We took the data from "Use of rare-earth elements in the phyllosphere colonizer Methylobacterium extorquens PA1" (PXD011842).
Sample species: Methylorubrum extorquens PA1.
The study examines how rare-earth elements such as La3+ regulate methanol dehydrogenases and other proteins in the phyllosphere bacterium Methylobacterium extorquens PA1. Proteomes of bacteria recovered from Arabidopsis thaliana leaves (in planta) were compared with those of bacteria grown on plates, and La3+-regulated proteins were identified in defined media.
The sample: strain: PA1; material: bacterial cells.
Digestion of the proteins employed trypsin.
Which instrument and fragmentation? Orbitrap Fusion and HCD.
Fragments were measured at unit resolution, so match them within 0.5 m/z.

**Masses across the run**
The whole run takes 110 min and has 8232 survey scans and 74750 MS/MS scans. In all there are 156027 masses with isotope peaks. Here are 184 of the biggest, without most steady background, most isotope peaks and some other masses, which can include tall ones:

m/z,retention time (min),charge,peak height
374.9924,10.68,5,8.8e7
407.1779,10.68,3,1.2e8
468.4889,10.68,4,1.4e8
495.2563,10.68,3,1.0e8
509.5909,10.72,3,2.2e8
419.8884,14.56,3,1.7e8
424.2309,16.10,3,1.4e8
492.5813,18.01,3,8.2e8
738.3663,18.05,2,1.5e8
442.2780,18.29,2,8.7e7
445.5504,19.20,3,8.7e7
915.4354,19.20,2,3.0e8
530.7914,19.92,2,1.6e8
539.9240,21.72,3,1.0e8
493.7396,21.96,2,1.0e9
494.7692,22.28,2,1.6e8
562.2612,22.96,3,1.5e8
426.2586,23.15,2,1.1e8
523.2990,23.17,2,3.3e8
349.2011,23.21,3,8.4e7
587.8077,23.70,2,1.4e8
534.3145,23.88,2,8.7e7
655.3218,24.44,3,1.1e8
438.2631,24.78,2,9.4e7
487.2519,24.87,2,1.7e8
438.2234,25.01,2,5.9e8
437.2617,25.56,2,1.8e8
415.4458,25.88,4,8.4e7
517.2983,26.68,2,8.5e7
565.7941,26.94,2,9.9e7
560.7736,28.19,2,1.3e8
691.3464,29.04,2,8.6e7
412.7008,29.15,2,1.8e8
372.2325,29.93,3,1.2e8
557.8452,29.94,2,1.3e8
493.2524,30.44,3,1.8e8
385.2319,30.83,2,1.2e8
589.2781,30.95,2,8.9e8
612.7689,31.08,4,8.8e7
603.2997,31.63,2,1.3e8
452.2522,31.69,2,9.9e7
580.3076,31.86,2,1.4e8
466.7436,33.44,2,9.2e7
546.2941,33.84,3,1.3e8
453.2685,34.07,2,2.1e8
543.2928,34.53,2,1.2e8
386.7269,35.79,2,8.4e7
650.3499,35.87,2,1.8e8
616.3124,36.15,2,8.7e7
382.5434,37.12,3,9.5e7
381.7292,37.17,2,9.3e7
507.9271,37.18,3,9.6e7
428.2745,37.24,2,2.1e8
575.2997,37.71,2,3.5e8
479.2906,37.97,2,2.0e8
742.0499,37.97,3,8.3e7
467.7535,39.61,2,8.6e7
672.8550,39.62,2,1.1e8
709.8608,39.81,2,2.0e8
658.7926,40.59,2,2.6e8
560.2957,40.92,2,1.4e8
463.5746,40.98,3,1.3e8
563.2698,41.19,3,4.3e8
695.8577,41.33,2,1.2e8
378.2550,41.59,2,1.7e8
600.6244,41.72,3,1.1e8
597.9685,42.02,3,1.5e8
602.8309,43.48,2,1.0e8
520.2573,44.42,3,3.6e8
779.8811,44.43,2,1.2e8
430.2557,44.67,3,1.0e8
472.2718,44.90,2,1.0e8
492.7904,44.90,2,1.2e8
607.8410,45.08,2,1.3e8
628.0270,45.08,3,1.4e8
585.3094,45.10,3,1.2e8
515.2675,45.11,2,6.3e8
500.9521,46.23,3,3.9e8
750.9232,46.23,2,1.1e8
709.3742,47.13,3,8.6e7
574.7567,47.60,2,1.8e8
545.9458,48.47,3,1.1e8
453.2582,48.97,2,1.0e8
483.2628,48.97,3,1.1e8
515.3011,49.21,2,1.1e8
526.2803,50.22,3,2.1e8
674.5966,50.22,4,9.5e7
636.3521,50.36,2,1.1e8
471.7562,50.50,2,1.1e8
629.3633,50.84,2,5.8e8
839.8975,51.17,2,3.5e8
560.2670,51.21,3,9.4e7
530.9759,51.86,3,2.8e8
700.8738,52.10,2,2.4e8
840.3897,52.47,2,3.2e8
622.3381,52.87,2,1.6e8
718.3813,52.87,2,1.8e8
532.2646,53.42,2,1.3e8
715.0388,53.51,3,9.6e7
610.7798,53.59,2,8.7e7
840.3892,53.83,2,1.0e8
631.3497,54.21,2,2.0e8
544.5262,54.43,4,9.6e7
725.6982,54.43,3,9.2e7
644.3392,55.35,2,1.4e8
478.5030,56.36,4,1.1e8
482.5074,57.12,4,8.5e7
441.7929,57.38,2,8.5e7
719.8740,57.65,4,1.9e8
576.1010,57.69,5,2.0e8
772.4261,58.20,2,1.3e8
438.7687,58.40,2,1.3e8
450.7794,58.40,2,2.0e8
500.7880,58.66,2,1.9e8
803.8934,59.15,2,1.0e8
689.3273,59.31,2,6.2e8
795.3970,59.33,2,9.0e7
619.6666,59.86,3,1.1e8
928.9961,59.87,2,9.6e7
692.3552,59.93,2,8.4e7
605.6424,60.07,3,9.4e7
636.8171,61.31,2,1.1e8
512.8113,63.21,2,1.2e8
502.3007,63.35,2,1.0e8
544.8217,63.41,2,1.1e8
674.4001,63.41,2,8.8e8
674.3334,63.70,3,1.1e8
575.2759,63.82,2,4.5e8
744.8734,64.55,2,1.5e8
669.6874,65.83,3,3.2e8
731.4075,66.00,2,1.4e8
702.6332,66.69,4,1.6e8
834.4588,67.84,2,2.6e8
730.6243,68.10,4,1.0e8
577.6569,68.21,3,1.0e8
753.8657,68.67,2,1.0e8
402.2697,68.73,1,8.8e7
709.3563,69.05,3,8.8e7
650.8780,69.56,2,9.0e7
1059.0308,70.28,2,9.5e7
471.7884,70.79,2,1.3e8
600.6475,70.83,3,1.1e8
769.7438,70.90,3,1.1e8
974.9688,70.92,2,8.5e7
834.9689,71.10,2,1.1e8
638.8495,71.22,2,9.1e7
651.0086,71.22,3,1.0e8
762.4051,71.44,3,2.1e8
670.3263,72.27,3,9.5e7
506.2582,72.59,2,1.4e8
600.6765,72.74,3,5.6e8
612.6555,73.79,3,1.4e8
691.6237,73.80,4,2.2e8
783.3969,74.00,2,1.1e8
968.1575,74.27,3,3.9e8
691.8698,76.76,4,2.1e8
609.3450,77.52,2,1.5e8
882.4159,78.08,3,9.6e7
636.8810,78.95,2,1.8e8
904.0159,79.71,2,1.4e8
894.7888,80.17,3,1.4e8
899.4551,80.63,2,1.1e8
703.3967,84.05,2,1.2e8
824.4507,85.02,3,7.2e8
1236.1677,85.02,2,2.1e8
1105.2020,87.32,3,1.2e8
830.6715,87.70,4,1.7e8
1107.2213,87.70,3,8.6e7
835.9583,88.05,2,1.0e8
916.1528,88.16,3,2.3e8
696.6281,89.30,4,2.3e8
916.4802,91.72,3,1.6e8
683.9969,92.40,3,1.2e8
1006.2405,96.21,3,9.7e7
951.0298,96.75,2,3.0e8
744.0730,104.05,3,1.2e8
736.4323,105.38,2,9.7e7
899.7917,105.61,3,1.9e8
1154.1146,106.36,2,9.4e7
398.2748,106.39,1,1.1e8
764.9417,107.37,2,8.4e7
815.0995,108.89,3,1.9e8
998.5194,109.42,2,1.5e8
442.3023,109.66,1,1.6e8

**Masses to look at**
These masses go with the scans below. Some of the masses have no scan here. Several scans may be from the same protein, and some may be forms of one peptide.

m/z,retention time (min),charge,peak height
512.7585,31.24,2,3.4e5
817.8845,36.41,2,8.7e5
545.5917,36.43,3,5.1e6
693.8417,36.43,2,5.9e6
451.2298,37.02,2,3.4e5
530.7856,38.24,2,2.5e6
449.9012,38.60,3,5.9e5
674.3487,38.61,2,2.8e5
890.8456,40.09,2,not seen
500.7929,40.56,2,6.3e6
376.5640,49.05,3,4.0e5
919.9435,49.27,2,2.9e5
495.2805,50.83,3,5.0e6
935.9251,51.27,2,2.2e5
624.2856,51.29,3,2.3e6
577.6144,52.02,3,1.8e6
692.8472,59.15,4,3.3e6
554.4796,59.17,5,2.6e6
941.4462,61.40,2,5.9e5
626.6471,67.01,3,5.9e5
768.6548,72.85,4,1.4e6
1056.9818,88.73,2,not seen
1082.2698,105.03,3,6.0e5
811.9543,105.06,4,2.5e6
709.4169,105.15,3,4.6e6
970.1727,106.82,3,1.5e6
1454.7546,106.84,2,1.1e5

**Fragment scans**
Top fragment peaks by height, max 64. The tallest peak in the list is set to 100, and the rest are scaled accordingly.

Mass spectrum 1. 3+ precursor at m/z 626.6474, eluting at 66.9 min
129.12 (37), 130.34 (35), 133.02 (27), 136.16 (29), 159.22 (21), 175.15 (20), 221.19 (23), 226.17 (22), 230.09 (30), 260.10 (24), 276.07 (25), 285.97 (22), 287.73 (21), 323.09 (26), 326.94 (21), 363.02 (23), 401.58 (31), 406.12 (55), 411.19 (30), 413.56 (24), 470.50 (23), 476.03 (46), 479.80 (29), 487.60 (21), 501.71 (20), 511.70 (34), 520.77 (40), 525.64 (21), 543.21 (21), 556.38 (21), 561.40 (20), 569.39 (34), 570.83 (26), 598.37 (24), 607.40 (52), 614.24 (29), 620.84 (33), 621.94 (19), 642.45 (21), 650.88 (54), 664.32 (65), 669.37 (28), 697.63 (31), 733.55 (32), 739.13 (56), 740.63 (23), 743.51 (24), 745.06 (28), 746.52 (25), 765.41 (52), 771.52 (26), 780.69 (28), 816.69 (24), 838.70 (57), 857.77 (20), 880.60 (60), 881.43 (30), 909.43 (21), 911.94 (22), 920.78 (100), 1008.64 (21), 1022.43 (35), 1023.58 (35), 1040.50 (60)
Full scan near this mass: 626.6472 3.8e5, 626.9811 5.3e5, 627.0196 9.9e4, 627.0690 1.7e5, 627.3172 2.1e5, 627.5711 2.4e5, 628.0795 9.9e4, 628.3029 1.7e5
Sequences that fit:
- LKADVVLVC[+57.0215]DTGMWDR 98%
From: Peptidase (TK0001_5385, A0A2N9AXB6, Methylorubrum extorquens)
Peak assignments: 664.32 (y5), 880.60 (y7), 1040.50 (y8), 838.70 (b8), 607.40 (y4), 765.41 (y6), 476.03 (y3), 520.77 (y8 2+), 620.84 (precursor-H2O 3+), 881.43 (y7 M+1), 159.22 (imm(W)), 175.15 (y1)

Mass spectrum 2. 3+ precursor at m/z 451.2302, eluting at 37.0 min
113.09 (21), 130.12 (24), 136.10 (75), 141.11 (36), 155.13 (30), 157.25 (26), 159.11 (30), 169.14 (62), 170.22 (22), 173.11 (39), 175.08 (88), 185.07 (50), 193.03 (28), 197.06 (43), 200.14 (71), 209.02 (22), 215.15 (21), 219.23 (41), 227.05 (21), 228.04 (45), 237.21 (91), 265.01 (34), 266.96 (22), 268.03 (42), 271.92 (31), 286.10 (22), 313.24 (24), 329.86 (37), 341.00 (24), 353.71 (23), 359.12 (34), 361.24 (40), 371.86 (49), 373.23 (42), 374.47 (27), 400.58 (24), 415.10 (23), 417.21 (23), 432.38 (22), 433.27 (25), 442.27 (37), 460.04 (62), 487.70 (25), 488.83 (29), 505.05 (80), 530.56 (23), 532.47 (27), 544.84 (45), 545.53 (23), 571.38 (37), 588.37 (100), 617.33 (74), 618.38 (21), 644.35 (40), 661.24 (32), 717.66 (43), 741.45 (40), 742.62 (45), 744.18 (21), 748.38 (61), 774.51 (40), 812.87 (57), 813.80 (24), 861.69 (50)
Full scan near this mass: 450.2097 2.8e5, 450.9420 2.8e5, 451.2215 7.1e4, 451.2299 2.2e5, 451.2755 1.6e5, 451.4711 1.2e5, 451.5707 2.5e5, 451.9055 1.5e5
Sequences that fit: unknown

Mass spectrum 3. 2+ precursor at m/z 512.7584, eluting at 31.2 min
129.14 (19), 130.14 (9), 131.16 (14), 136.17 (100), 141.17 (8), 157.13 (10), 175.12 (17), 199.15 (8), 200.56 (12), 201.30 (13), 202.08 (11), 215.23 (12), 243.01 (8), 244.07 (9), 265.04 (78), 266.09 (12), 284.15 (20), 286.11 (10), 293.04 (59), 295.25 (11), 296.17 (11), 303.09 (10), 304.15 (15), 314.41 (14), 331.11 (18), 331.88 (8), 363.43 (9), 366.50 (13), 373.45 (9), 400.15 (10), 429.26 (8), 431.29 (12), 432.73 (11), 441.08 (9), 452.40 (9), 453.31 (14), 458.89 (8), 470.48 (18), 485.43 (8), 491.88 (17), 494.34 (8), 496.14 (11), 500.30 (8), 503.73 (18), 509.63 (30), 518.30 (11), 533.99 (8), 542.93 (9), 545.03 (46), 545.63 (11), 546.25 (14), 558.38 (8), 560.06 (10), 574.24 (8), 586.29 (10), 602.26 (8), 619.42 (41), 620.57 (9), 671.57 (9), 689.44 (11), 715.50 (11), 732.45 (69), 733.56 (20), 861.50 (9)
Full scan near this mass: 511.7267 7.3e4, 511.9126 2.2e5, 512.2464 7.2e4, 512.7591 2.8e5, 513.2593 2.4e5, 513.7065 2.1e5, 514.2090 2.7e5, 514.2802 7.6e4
Sequences that fit:
- YELTSFHK 99%
From: Peptidase (TK0001_5385, A0A2N9AXB6, Methylorubrum extorquens)
Peak assignments: 265.04 (a2), 732.45 (y6), 293.04 (b2), 619.42 (y5), 733.56 (y6 M+1), 284.15 (y2), 129.14 (y1-H2O), 503.73 (precursor-H2O 2+), 431.29 (y3), 518.30 (y4), 620.57 (y5 M+1), 861.50 (y7)

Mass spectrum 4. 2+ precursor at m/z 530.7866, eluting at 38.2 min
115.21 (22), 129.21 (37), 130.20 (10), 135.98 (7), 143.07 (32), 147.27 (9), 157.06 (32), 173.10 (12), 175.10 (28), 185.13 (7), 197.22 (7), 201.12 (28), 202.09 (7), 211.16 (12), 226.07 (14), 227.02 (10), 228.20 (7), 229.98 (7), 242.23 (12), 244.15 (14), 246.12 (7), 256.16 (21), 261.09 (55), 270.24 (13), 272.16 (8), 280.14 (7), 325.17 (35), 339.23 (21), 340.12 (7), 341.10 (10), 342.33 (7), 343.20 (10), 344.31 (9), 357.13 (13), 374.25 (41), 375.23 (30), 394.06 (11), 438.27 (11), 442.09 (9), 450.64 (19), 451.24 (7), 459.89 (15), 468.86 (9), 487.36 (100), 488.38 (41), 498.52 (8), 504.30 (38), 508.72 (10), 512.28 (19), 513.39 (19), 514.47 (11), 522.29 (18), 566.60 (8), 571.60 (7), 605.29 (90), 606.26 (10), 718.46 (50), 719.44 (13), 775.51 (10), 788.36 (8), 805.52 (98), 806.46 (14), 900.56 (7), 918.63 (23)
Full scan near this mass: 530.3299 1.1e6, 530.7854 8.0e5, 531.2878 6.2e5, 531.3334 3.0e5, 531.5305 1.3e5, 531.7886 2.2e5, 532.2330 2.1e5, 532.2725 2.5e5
Sequences that fit:
- AALSLTEAER 99%
From: Glutamate--tRNA ligase 2 (gltX2, A9W982, Methylorubrum extorquens)
Peak assignments: 805.52 (y7), 605.29 (y5), 718.46 (y6), 504.30 (y4), 325.17 (b4-H2O), 157.06 (y1-H2O), 143.07 (b2), 375.23 (y3), 175.10 (y1), 918.63 (y8), 115.21 (a2), 256.16 (b3), 459.89 (y8 2+), 806.46 (y7 M+1), 719.44 (y6 M+1), 438.27 (b5-H2O), 343.20 (b4), 606.26 (y5 M+1), 788.36 (y7-NH3), 900.56 (y8-H2O)

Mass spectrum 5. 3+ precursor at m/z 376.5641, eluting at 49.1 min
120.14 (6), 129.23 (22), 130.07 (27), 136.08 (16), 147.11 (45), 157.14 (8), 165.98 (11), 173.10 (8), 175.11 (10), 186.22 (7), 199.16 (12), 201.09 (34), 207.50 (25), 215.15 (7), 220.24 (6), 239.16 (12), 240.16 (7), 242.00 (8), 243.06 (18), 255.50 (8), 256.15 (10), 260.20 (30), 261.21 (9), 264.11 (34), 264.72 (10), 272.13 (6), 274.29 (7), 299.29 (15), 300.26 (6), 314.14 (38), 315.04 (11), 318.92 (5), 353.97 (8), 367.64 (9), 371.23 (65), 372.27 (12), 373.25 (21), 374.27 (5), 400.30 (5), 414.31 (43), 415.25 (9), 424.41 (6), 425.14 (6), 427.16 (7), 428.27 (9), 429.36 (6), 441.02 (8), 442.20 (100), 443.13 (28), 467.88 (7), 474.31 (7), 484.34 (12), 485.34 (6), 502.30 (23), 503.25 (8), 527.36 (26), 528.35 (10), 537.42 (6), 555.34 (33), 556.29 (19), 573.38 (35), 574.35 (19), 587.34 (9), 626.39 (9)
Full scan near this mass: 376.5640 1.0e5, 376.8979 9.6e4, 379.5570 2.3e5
Sequences that fit:
- VRDALAELIK 99%
From: Uncharacterized protein (KEC54_13355, A0AAX3WPP1, Methylorubrum extorquens)
Peak assignments: 442.20 (b4), 371.23 (b3), 147.11 (y1), 314.14 (b6 2+), 573.38 (y5), 555.34 (b5), 260.20 (y2), 443.13 (b4 M+1), 130.07 (y1-NH3), 502.30 (y4), 373.25 (y3), 484.34 (y4-H2O), 372.27 (b3 M+1), 239.16 (b2-NH3), 256.15 (b2), 626.39 (b6), 503.25 (y4 M+1), 186.22 (b3 2+), 374.27 (y3 M+1)

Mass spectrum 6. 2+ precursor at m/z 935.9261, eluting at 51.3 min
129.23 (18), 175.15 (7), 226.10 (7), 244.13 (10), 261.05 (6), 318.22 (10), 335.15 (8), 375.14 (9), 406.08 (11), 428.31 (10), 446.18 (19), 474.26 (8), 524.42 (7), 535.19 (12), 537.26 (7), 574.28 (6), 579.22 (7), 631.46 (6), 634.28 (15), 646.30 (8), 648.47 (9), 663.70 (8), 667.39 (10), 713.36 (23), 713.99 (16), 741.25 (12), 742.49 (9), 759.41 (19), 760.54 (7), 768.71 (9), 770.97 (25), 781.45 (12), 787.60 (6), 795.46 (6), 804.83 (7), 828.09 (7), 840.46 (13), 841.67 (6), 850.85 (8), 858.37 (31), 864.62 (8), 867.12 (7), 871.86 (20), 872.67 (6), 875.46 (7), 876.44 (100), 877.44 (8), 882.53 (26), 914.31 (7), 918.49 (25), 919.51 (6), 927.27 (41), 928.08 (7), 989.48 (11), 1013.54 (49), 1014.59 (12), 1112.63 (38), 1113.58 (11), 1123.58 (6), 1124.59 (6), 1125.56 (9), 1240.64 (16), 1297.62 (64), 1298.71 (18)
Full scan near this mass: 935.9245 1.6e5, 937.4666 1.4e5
Sequences that fit:
- GASDDKGQVMTFVEAC[+57.0215]R 99%
From: Peptidase (TK0001_5385, A0A2N9AXB6, Methylorubrum extorquens)
Peak assignments: 1297.62 (y11), 1013.54 (y8), 927.27 (precursor-H2O 2+), 1112.63 (y9), 858.37 (b9), 882.53 (y7), 770.97 (y13 2+), 713.36 (y12 2+), 871.86 (y15 2+), 759.41 (b8), 446.18 (b5), 129.23 (b2), 1298.71 (y11 M+1), 1240.64 (y10), 634.28 (y5), 840.46 (b9-H2O), 781.45 (y6), 741.25 (b8-H2O), 1014.59 (y8 M+1), 535.19 (y4), 406.08 (y3), 1113.58 (y9 M+1), 989.48 (b10), 318.22 (y2-NH3), 428.31 (b5-H2O), 335.15 (y2), 760.54 (b8 M+1), 175.15 (y1), 574.28 (b6), 631.46 (b7)

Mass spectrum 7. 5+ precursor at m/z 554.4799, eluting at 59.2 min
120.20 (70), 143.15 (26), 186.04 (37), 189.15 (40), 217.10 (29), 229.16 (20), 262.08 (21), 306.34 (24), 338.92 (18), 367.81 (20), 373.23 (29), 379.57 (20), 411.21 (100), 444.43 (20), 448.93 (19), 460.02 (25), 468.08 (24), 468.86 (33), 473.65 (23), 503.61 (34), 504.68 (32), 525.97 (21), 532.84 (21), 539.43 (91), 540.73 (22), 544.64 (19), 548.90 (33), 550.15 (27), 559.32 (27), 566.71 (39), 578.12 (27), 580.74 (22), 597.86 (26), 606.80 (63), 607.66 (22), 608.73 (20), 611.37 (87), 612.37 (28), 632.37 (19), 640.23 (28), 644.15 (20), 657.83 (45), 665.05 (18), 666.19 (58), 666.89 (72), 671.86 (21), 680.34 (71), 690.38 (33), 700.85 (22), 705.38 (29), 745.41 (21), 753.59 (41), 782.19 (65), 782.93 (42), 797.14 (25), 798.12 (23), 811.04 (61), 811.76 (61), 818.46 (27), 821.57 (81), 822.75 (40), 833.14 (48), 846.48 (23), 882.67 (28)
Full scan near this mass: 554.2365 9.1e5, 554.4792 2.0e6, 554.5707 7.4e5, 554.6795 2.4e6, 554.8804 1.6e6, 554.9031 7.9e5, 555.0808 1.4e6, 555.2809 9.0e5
Sequences that fit:
- VTC[+57.0215]ADRDLHSGFFGGAAANPIHVLSR 99%
From: Peptidase (TK0001_5385, A0A2N9AXB6, Methylorubrum extorquens)
Peak assignments: 539.43 (y10 2+), 611.37 (y5), 821.57 (y7), 680.34 (b12 2+), 120.20 (imm(F)), 782.19 (b14 2+), 606.80 (b11 2+), 811.04 (b15 2+), 822.75 (y7 M+1), 705.38 (y14 2+), 612.37 (y5 M+1), 818.46 (b7), 306.34 (y5 2+), 846.48 (b16 2+), 262.08 (y2)

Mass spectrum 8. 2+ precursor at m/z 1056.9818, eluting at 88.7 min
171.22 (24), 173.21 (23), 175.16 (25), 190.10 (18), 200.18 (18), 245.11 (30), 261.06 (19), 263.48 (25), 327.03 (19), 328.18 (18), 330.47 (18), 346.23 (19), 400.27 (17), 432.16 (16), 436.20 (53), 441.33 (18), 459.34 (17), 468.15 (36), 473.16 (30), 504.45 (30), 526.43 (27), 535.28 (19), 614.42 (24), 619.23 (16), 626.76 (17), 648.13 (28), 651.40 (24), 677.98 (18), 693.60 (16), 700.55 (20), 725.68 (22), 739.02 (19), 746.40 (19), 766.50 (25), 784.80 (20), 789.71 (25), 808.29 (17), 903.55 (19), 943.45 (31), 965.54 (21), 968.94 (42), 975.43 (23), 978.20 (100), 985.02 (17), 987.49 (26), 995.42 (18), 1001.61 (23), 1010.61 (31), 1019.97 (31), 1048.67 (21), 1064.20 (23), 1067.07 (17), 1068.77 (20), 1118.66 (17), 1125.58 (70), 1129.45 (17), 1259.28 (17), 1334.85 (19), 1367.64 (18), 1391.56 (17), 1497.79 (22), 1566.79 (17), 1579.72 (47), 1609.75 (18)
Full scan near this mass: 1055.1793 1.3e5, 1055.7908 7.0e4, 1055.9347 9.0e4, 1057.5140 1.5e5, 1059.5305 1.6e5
Sequences that fit:
- SAPFTLEELC[+57.0215]QADFDVDR 99%
From: Uncharacterized protein (KEC54_13355, A0AAX3WPP1, Methylorubrum extorquens)
Peak assignments: 978.20 (y16 2+), 1125.58 (y9), 504.45 (y4 or b5), 175.16 (y1), 766.50 (y6), 651.40 (y5), 965.54 (y8), 746.40 (b7), 1609.75 (y13 or b14), 1367.64 (y11)

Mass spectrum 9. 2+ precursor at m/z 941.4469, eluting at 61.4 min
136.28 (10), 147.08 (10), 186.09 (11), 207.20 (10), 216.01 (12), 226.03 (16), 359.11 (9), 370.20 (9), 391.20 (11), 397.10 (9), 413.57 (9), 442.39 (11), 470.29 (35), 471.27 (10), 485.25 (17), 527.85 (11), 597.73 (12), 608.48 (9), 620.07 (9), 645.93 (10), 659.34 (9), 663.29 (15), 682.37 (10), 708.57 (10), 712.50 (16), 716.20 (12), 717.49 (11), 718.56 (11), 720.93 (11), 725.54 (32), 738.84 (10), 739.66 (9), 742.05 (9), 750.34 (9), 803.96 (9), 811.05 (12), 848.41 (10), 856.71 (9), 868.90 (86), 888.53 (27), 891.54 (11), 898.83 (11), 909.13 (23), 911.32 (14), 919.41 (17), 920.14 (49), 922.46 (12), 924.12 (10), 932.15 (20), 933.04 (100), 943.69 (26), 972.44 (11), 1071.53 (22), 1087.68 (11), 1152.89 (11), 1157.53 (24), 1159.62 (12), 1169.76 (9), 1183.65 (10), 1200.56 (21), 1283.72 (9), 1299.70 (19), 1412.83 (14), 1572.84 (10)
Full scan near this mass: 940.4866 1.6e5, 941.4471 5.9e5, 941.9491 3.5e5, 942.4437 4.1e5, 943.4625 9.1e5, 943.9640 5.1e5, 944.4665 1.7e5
Sequences that fit:
- [+43.0058]-ERIPADC[+57.0215]SVEVIC[+57.0215]YK 60%
From: a variant or close relative of Peptidase (TK0001_5385, A0A2N9AXB6, Methylorubrum extorquens), if the peptide is right
Peak assignments: 470.29 (y3), 725.54 (b6), 1157.53 (y9), 1071.53 (b9), 1200.56 (b10), 1299.70 (b11), 1412.83 (b12), 972.44 (b8), 442.39 (b3), 720.93 (y12 2+), 1183.65 (b10-NH3), 147.08 (y1), 682.37 (y5), 708.57 (b6-NH3), 471.27 (y3 M+1), 136.28 (imm(Y)), 1572.84 (b13)

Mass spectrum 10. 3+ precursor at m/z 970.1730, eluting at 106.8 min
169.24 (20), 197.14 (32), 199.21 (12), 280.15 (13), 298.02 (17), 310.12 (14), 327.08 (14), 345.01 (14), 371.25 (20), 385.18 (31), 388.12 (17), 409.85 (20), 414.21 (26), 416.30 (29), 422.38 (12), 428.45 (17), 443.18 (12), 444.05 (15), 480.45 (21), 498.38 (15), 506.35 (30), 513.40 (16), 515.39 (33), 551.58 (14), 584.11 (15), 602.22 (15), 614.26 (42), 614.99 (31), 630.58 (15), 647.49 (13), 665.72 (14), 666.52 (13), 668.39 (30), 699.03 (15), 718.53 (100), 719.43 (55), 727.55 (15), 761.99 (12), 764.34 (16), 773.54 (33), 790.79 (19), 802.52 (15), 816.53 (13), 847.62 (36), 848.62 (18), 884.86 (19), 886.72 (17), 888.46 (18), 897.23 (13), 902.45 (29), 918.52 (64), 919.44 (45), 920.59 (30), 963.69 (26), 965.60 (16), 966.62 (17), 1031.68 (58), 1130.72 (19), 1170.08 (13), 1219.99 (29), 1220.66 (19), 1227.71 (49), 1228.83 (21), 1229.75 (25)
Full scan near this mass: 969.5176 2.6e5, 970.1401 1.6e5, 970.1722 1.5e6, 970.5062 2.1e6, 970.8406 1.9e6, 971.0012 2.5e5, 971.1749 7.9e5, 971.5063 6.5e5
Sequences that fit:
- VSDAAAWWQVVNGPVTPVIAEPDFIAR 90%
From: Glutamate--tRNA ligase 2 (gltX2, A9W982, Methylorubrum extorquens)
Peak assignments: 718.53 (y6), 918.52 (y8), 1031.68 (y9), 719.43 (y6 M+1), 1227.71 (y11), 919.44 (y8 M+1), 847.62 (y7), 515.39 (b6), 506.35 (y4), 416.30 (a5), 1228.83 (y11 M+1), 169.24 (b2-H2O), 1130.72 (y10)

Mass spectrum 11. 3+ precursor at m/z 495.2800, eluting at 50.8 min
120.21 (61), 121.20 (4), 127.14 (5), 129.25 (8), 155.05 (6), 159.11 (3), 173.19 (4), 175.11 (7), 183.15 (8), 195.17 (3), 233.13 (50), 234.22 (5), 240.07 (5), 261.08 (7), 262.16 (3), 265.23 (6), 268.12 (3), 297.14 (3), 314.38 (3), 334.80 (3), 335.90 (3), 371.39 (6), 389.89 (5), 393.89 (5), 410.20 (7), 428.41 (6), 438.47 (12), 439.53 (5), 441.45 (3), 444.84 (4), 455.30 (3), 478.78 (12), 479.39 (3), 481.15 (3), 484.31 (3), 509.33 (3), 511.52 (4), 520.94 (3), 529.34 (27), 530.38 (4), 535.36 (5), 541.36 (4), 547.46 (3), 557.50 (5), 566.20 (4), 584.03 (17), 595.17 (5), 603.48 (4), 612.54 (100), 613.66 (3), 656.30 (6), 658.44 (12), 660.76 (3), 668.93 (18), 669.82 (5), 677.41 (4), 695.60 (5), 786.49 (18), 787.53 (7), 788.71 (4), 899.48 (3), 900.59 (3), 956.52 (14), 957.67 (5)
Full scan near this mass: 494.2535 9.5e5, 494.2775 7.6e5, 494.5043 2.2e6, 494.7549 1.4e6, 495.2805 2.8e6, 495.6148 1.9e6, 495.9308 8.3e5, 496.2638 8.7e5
Sequences that fit:
- FLGPIGLKEPAGER 99%
From: Peptidase (TK0001_5385, A0A2N9AXB6, Methylorubrum extorquens)
Peak assignments: 612.54 (y12 2+), 120.21 (imm(F)), 233.13 (a2), 529.34 (y5), 786.49 (y7), 668.93 (y13 2+), 584.03 (y11 2+), 956.52 (y9), 478.78 (y9 2+ or b9 2+), 658.44 (y6), 175.11 (y1), 787.53 (y7 M+1), 535.36 (y10 2+), 957.67 (y9 M+1), 393.89 (y7 2+), 530.38 (y5 M+1), 899.48 (y8)

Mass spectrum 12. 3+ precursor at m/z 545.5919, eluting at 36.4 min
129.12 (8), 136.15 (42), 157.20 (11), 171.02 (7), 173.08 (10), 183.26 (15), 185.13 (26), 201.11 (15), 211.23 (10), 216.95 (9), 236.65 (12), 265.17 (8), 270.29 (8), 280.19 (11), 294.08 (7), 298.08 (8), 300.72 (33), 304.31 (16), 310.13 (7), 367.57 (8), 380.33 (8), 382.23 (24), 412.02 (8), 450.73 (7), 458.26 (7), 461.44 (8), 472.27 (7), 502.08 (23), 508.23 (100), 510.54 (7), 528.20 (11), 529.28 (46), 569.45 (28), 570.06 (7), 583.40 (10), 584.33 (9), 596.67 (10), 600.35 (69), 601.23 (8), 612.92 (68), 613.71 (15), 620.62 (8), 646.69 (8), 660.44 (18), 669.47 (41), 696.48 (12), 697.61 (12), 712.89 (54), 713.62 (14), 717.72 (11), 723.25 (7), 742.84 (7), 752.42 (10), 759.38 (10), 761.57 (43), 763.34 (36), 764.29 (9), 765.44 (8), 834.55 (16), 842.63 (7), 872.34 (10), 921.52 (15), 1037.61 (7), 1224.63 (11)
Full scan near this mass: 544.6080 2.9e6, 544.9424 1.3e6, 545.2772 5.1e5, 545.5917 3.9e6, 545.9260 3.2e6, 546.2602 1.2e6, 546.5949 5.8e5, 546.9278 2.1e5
Sequences that fit:
- IPSISTDSAYAGHC[+57.0215]R 99%
From: Peptidase (TK0001_5385, A0A2N9AXB6, Methylorubrum extorquens)
Peak assignments: 508.23 (y14 3+), 600.35 (y5), 612.92 (y11 2+), 712.89 (y13 2+), 529.28 (y4), 761.57 (y14 2+), 136.15 (imm(Y)), 669.47 (y12 2+), 763.34 (y6), 300.72 (y5 2+), 569.45 (y10 2+), 382.23 (y6 2+), 660.44 (y12-H2O 2+), 834.55 (y7), 921.52 (y8), 183.26 (a2), 236.65 (y3 2+), 1224.63 (y11), 157.20 (y1-H2O), 280.19 (b3-H2O), 583.40 (y5-NH3), 211.23 (b2), 752.42 (y14-H2O 2+), 764.29 (y6 M+1), 461.44 (y8 2+), 270.29 (a3), 265.17 (y4 2+), 601.23 (y5 M+1), 472.27 (y3)

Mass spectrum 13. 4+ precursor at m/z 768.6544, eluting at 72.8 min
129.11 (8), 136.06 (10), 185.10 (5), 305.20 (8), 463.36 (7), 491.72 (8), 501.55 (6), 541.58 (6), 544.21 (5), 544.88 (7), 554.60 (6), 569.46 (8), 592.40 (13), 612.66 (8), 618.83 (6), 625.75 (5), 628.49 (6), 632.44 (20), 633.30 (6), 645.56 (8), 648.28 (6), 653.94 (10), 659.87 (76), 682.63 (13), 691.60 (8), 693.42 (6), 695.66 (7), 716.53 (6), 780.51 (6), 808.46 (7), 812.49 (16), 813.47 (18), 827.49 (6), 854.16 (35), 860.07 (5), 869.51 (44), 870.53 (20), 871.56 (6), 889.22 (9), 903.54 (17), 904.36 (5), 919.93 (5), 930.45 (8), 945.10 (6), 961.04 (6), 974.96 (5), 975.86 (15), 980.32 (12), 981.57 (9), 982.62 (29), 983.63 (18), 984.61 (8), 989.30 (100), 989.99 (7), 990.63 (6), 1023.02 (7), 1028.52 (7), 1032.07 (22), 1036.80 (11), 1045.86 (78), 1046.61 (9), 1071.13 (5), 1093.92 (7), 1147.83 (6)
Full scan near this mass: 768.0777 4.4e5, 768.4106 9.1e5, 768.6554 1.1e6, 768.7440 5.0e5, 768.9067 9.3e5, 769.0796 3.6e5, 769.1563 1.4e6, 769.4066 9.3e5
Sequences that fit:
- GRLPIELIQSRPAC[+57.0215]DVNGIIGGYTGEGTK 90%
From: Peptidase (TK0001_5385, A0A2N9AXB6, Methylorubrum extorquens)
Peak assignments: 989.30 (b18 2+), 1045.86 (b19 2+), 659.87 (b18 3+), 869.51 (y9), 854.16 (b15 2+), 982.62 (y10), 632.44 (b11 2+), 870.53 (y9 M+1), 983.63 (y10 M+1), 903.54 (b16 2+), 812.49 (y8), 592.40 (y6), 980.32 (b18-H2O 2+), 1036.80 (b19-H2O 2+), 136.06 (imm(Y)), 129.11 (y1-H2O), 305.20 (y3), 554.60 (b10 2+), 716.53 (b13 2+)

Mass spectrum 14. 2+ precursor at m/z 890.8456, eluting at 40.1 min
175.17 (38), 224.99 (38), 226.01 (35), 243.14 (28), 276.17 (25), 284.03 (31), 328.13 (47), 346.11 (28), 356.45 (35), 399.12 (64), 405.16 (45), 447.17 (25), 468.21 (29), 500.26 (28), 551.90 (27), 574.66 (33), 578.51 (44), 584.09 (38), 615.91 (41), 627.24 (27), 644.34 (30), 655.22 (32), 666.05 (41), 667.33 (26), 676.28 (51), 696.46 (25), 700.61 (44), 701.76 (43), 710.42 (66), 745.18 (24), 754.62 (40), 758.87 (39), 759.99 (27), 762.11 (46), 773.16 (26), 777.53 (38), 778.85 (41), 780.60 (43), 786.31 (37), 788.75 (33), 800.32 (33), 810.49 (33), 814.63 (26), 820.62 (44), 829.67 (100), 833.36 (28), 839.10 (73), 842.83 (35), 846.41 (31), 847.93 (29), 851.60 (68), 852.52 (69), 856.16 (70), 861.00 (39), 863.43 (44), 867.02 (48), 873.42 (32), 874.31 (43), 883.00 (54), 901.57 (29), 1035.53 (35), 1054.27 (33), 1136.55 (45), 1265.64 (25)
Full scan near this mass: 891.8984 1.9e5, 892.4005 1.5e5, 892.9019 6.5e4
Sequences that fit: unknown

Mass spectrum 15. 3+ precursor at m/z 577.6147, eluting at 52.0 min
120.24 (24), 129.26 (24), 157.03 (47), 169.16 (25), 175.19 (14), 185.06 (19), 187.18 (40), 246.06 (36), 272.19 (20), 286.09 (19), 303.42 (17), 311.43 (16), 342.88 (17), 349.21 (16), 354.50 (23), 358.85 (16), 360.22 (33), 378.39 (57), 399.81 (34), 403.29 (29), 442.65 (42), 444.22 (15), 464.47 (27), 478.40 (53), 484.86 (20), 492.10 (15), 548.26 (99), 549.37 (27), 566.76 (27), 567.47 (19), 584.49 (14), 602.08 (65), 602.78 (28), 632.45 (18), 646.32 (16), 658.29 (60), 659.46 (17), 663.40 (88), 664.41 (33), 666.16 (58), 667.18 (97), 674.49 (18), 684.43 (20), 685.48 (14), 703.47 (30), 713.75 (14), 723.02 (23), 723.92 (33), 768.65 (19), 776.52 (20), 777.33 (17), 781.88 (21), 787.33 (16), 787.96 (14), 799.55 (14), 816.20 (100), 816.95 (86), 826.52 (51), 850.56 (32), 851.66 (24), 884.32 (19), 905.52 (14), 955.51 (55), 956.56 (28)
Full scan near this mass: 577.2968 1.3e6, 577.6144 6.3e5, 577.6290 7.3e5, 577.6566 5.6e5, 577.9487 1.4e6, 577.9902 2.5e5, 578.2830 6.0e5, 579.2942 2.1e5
Sequences that fit:
- APARFDPAELDGMNAR 99%
From: Glutamate--tRNA ligase 2 (gltX2, A9W982, Methylorubrum extorquens)
Peak assignments: 548.26 (y5), 663.40 (y6), 658.29 (b6), 378.39 (b7 2+), 955.51 (b9), 478.40 (b9 2+), 826.52 (b8), 157.03 (y1-H2O), 246.06 (y2), 360.22 (y3), 664.41 (y6 M+1), 956.56 (b9 M+1), 549.37 (y5 M+1), 169.16 (b2), 120.24 (imm(F)), 781.88 (y14 2+), 272.19 (b5 2+), 776.52 (y7), 659.46 (b6 M+1), 646.32 (y6-NH3), 905.52 (y8), 175.19 (y1)

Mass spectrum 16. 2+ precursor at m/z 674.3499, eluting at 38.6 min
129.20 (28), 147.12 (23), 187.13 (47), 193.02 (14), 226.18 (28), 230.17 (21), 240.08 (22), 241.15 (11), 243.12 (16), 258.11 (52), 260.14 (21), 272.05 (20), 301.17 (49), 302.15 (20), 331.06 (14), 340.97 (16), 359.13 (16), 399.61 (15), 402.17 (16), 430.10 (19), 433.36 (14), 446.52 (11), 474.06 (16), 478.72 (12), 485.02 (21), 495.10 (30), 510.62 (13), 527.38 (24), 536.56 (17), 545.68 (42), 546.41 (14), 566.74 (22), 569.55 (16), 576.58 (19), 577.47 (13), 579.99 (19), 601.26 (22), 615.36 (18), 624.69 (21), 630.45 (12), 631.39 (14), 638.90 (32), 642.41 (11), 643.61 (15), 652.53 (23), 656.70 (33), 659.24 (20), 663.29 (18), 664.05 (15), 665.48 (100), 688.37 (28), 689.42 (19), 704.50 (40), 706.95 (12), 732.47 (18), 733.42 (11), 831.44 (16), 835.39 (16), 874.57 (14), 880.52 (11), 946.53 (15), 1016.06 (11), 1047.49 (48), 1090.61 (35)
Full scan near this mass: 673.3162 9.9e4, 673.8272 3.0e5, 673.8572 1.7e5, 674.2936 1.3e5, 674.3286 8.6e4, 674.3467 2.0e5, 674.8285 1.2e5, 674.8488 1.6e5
Sequences that fit:
- AWTDAVKAETGAK 99%
From: Glutamate--tRNA ligase 2 (gltX2, A9W982, Methylorubrum extorquens)
Peak assignments: 665.48 (precursor-H2O 2+), 258.11 (b2), 545.68 (y11 2+), 704.50 (y7), 1090.61 (y11), 638.90 (y12 2+), 495.10 (y10 2+), 147.12 (y1), 240.08 (b2-H2O), 230.17 (a2), 359.13 (b3), 874.57 (y9)

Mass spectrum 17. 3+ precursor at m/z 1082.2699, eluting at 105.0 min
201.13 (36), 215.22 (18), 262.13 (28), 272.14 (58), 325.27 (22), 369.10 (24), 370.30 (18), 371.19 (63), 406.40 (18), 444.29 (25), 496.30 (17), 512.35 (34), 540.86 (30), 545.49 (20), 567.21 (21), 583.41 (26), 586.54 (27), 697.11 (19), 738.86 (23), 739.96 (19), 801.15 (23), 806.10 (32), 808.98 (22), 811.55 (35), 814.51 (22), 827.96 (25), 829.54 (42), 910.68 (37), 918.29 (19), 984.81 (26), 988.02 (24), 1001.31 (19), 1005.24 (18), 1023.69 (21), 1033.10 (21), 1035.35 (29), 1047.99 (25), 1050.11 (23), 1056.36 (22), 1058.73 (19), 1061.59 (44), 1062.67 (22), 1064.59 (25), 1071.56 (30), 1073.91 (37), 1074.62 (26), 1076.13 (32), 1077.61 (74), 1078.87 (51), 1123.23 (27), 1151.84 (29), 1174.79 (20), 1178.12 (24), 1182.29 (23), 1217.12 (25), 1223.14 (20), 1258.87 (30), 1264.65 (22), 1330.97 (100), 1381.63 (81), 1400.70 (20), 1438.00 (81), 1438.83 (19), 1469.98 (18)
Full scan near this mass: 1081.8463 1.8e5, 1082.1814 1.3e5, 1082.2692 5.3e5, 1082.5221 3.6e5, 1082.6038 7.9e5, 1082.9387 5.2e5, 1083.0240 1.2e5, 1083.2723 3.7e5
Sequences that fit:
- SLAVLTGSAEAVRPIASLDELAGLVDLAHLSR 99%
From: Glutamate--tRNA ligase 2 (gltX2, A9W982, Methylorubrum extorquens)
Peak assignments: 1330.97 (y26 2+), 1381.63 (y27 2+), 1438.00 (y28 2+), 371.19 (b4), 272.14 (b3), 910.68 (y8), 1073.91 (y20 2+), 201.13 (b2), 811.55 (y7), 512.35 (y4), 1258.87 (y24 2+), 540.86 (y10 2+), 1151.84 (y11), 262.13 (y2), 1123.23 (y21 2+), 583.41 (y5), 1264.65 (y12), 1023.69 (y9), 1223.14 (y23 2+), 406.40 (y7 2+)

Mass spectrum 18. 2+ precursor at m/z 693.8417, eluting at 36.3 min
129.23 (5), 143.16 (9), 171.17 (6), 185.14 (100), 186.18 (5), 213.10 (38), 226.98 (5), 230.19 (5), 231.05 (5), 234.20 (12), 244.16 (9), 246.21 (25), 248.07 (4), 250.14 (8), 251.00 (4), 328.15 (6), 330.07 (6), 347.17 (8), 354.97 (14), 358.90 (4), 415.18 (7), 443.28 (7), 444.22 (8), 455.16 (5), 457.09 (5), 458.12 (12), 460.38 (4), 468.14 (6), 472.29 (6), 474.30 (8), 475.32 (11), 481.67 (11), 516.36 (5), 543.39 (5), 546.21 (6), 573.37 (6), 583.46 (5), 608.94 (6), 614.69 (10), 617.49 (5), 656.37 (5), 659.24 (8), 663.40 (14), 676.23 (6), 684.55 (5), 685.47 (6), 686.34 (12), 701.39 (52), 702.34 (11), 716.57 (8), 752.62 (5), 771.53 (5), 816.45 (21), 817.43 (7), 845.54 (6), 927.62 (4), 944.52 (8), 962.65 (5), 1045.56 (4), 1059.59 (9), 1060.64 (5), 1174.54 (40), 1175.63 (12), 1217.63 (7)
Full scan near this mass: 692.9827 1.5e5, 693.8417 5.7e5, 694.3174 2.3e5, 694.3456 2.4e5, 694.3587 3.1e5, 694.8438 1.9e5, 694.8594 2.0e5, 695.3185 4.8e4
Sequences that fit:
- LVDDQDPEQLSK 99%
From: Peptidase (TK0001_5385, A0A2N9AXB6, Methylorubrum extorquens)
Peak assignments: 185.14 (a2), 701.39 (y6), 1174.54 (y10), 213.10 (b2), 816.45 (y7), 1175.63 (y10 M+1), 234.20 (y2), 686.34 (b6), 475.32 (y4), 702.34 (y6 M+1), 1059.59 (y9), 944.52 (y8), 347.17 (y3), 817.43 (y7 M+1), 443.28 (b4), 415.18 (a4), 328.15 (b3), 1060.64 (y9 M+1), 129.23 (y1-H2O), 543.39 (a5)

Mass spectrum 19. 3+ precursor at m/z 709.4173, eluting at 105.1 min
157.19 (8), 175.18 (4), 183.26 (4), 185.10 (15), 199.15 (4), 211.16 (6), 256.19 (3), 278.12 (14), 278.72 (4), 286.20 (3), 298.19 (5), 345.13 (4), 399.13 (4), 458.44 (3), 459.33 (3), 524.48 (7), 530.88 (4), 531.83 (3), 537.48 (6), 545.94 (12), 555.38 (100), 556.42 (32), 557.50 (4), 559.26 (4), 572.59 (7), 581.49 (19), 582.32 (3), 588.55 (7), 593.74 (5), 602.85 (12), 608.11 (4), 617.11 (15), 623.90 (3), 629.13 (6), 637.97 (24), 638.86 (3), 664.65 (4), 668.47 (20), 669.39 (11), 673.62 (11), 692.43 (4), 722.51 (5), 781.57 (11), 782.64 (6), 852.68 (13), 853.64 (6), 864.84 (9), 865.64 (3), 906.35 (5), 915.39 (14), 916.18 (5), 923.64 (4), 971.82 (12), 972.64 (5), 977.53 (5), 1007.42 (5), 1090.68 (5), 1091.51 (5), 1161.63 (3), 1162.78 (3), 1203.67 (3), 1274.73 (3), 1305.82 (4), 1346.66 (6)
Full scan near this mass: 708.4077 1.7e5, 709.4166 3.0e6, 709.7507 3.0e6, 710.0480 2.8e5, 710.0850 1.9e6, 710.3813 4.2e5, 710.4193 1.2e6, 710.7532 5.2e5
Sequences that fit:
- LALTGLDHGPDLAALLPLIGR 99%
From: Glutamate--tRNA ligase 2 (gltX2, A9W982, Methylorubrum extorquens)
Peak assignments: 555.38 (y5), 556.42 (y5 M+1), 637.97 (b13 2+), 668.47 (y6), 185.10 (b2), 278.12 (y5 2+), 915.39 (y18 2+), 852.68 (y8), 971.82 (y19 2+), 545.94 (b11 2+), 781.57 (y7), 673.62 (b14 2+), 669.39 (y6 M+1), 864.84 (y17 2+), 782.64 (y7 M+1), 853.64 (y8 M+1), 1090.68 (b11), 298.19 (b3), 175.18 (y1), 1305.82 (y13), 923.64 (y9), 458.44 (y4), 1274.73 (b13), 1203.67 (b12)

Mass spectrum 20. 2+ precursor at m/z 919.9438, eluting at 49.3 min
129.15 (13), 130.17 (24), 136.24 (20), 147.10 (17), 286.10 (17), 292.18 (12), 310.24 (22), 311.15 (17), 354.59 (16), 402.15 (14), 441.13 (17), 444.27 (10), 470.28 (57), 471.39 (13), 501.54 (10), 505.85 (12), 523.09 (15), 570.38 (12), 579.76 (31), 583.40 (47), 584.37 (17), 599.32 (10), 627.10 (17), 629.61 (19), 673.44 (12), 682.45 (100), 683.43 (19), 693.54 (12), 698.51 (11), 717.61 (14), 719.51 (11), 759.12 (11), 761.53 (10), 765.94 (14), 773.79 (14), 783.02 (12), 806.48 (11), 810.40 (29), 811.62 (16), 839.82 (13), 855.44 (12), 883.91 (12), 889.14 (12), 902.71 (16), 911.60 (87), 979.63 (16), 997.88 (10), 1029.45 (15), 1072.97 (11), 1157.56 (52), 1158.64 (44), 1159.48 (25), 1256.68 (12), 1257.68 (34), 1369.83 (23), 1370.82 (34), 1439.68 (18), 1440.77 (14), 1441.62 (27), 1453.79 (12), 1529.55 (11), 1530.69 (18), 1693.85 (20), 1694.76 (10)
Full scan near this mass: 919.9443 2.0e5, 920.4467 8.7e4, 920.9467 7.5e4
Sequences that fit:
- ERIPADC[+57.0215]SVEVIC[+57.0215]YK 99%
From: a variant or close relative of Peptidase (TK0001_5385, A0A2N9AXB6, Methylorubrum extorquens)
Peak assignments: 682.45 (y5 or b6), 470.28 (y3), 1157.56 (y9), 583.40 (y4), 1158.64 (y9 M+1), 579.76 (y9 2+ or b10 2+), 130.17 (y1-NH3), 1369.83 (b12), 310.24 (y2), 136.24 (imm(Y)), 147.10 (y1), 286.10 (b2), 584.37 (y4 M+1), 129.15 (y1-H2O), 471.39 (y3 M+1), 855.44 (y14 2+), 1256.68 (b11), 292.18 (y2-H2O)

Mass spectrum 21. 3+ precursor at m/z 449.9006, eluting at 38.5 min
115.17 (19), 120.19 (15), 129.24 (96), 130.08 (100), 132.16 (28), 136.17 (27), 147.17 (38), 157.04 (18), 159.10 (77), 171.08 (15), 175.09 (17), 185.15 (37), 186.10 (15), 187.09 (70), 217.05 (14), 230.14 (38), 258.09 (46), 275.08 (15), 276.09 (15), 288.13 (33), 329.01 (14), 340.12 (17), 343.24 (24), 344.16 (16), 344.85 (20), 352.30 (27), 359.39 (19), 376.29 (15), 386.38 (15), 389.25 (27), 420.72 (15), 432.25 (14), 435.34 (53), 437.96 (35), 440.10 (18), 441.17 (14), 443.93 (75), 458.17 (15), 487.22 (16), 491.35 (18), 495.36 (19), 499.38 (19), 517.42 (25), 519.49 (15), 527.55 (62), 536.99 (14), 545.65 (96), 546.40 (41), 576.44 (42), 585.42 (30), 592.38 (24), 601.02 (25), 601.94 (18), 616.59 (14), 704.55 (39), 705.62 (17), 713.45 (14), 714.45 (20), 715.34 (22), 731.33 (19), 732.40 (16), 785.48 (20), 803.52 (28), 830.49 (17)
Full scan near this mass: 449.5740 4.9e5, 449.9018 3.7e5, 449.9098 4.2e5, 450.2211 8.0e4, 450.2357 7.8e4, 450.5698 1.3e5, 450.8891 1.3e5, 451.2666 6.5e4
The same neutral mass as scan 16, at another charge and at about the same time. Recurring here: scan 16's b2, y1, y7 and y10 2+.
Sequences that fit:
- AWTDAVKAETGAK 99%
From: Glutamate--tRNA ligase 2 (gltX2, A9W982, Methylorubrum extorquens)
Peak assignments: 129.24 (y1-H2O), 159.10 (imm(W)), 258.09 (b2), 576.44 (y6), 704.55 (y7), 230.14 (a2), 147.17 (y1), 437.96 (y9 2+), 803.52 (y8), 495.36 (y10 2+), 705.62 (y7 M+1), 376.29 (y4), 275.08 (y3)

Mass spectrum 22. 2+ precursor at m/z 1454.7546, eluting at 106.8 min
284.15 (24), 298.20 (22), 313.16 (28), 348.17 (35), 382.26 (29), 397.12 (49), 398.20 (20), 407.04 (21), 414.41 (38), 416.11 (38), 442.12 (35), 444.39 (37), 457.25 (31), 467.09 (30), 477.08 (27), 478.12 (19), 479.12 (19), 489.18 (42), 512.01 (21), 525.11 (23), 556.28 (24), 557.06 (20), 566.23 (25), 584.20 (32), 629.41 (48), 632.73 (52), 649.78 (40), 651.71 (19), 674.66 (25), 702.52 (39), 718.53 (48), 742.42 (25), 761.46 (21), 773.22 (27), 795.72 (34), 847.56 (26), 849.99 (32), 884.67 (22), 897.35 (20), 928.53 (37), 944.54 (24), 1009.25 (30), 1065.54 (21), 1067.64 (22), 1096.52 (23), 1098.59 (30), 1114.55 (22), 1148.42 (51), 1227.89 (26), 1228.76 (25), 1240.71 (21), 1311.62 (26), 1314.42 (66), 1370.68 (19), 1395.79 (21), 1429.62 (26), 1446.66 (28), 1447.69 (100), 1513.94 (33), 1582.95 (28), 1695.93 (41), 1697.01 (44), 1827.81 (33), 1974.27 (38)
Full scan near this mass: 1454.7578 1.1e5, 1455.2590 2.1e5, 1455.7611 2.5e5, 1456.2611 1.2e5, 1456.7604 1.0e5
The same neutral mass as scan 10, at another charge and at about the same time. Shared peaks include that scan's y6, y7 and y11.
Sequences that fit:
- VSDAAAWWQVVNGPVTPVIAEPDFIAR 60%
From: Glutamate--tRNA ligase 2 (gltX2, A9W982, Methylorubrum extorquens), if the peptide is right
Peak assignments: 718.53 (y6), 1697.01 (y16 M+1), 1695.93 (y16), 444.39 (b5), 1446.66 (precursor-NH3 2+), 1227.89 (y11), 847.56 (y7), 1228.76 (y11 M+1), 284.15 (b3-H2O), 1096.52 (b10-H2O), 1114.55 (b10)

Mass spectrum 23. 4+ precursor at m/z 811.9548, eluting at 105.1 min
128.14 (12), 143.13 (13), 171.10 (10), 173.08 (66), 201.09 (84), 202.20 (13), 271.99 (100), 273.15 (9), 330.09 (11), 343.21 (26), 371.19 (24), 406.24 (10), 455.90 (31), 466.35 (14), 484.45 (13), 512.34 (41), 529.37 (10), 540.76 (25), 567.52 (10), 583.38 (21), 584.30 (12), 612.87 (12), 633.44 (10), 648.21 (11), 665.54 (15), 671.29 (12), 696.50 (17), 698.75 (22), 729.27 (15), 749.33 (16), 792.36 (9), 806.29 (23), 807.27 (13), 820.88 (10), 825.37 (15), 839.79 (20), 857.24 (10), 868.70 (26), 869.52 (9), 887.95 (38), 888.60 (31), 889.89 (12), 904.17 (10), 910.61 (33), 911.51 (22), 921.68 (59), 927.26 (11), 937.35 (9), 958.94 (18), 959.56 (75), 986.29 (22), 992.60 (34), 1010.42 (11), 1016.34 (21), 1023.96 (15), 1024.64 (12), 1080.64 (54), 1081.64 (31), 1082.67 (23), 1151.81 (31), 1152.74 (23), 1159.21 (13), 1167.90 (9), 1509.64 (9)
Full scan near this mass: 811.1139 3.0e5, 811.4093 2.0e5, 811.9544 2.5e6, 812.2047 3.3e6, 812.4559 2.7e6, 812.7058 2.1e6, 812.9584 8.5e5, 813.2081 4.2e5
Same neutral mass as scan 17, in a different charge state and at about the same time. The peaks in common include scan 17's b3, b4, y4, y5, y7 2+, y8, y10 2+ and y11.
Sequences that fit:
- SLAVLTGSAEAVRPIASLDELAGLVDLAHLSR 99%
From: Glutamate--tRNA ligase 2 (gltX2, A9W982, Methylorubrum extorquens)
Peak assignments: 271.99 (b3), 201.09 (b2), 173.08 (a2), 1080.64 (y10), 512.34 (y4), 887.95 (y26 3+), 910.61 (y8), 455.90 (y8 2+), 1081.64 (y10 M+1), 1151.81 (y11), 343.21 (a4), 540.76 (y10 2+), 371.19 (b4), 1152.74 (y11 M+1), 583.38 (y5), 839.79 (y24 3+), 696.50 (y6), 749.33 (y21 3+), 729.27 (b8), 466.35 (b5-H2O), 484.45 (b5), 1024.64 (b31 3+), 406.24 (y7 2+)

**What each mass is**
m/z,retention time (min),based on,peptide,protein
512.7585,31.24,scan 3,YELTSFHK,Peptidase (A0A2N9AXB6)
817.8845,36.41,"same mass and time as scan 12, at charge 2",IPSISTDSAYAGHC[+57.0215]R,Peptidase (A0A2N9AXB6)
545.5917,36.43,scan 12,IPSISTDSAYAGHC[+57.0215]R,Peptidase (A0A2N9AXB6)
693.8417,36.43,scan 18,LVDDQDPEQLSK,Peptidase (A0A2N9AXB6)
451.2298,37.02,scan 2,not assigned,-
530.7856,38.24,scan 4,AALSLTEAER,gltX2
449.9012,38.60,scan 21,AWTDAVKAETGAK,gltX2
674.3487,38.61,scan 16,AWTDAVKAETGAK,gltX2
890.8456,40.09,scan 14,not assigned,-
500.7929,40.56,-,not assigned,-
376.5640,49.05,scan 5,VRDALAELIK,Uncharacterized protein (A0AAX3WPP1)
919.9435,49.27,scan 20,ERIPADC[+57.0215]SVEVIC[+57.0215]YK,a variant or close relative of Peptidase (A0A2N9AXB6)
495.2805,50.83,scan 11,FLGPIGLKEPAGER,Peptidase (A0A2N9AXB6)
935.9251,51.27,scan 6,GASDDKGQVMTFVEAC[+57.0215]R,Peptidase (A0A2N9AXB6)
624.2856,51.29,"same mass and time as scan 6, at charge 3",GASDDKGQVMTFVEAC[+57.0215]R,Peptidase (A0A2N9AXB6)
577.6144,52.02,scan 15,APARFDPAELDGMNAR,gltX2
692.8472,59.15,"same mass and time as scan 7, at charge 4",VTC[+57.0215]ADRDLHSGFFGGAAANPIHVLSR,Peptidase (A0A2N9AXB6)
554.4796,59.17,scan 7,VTC[+57.0215]ADRDLHSGFFGGAAANPIHVLSR,Peptidase (A0A2N9AXB6)
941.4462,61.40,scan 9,[+43.0058]-ERIPADC[+57.0215]SVEVIC[+57.0215]YK (uncertain),"a variant or close relative of Peptidase (A0A2N9AXB6), if the peptide is right"
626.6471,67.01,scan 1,LKADVVLVC[+57.0215]DTGMWDR,Peptidase (A0A2N9AXB6)
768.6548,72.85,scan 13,GRLPIELIQSRPAC[+57.0215]DVNGIIGGYTGEGTK,Peptidase (A0A2N9AXB6)
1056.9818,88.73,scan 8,SAPFTLEELC[+57.0215]QADFDVDR,Uncharacterized protein (A0AAX3WPP1)
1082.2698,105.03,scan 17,SLAVLTGSAEAVRPIASLDELAGLVDLAHLSR,gltX2
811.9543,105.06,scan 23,SLAVLTGSAEAVRPIASLDELAGLVDLAHLSR,gltX2
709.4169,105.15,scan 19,LALTGLDHGPDLAALLPLIGR,gltX2
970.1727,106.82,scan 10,VSDAAAWWQVVNGPVTPVIAEPDFIAR,gltX2
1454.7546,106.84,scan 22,VSDAAAWWQVVNGPVTPVIAEPDFIAR (uncertain),"gltX2, if the peptide is right"

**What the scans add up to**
- Scans 1, 3, 6, 7, 11, 12, 13, 18 and 20: 9 peptides of Peptidase (TK0001_5385, A0A2N9AXB6, Methylorubrum extorquens) or of its close relatives. Scan 9 may belong here too.
- Scans 4, 10, 15, 16, 17, 19, 21 and 23: 6 peptides of Glutamate--tRNA ligase 2 (gltX2, A9W982, Methylorubrum extorquens). These scans cover residues 125-134, 267-314, 352-378, 395-407 and 417-437 of its 449 residues. Scan 22 may belong here too.
- Scans 5 and 8: 2 peptides of Uncharacterized protein (KEC54_13355, A0AAX3WPP1, Methylorubrum extorquens). These scans cover residues 8-17 and 83-100 of its 112 residues.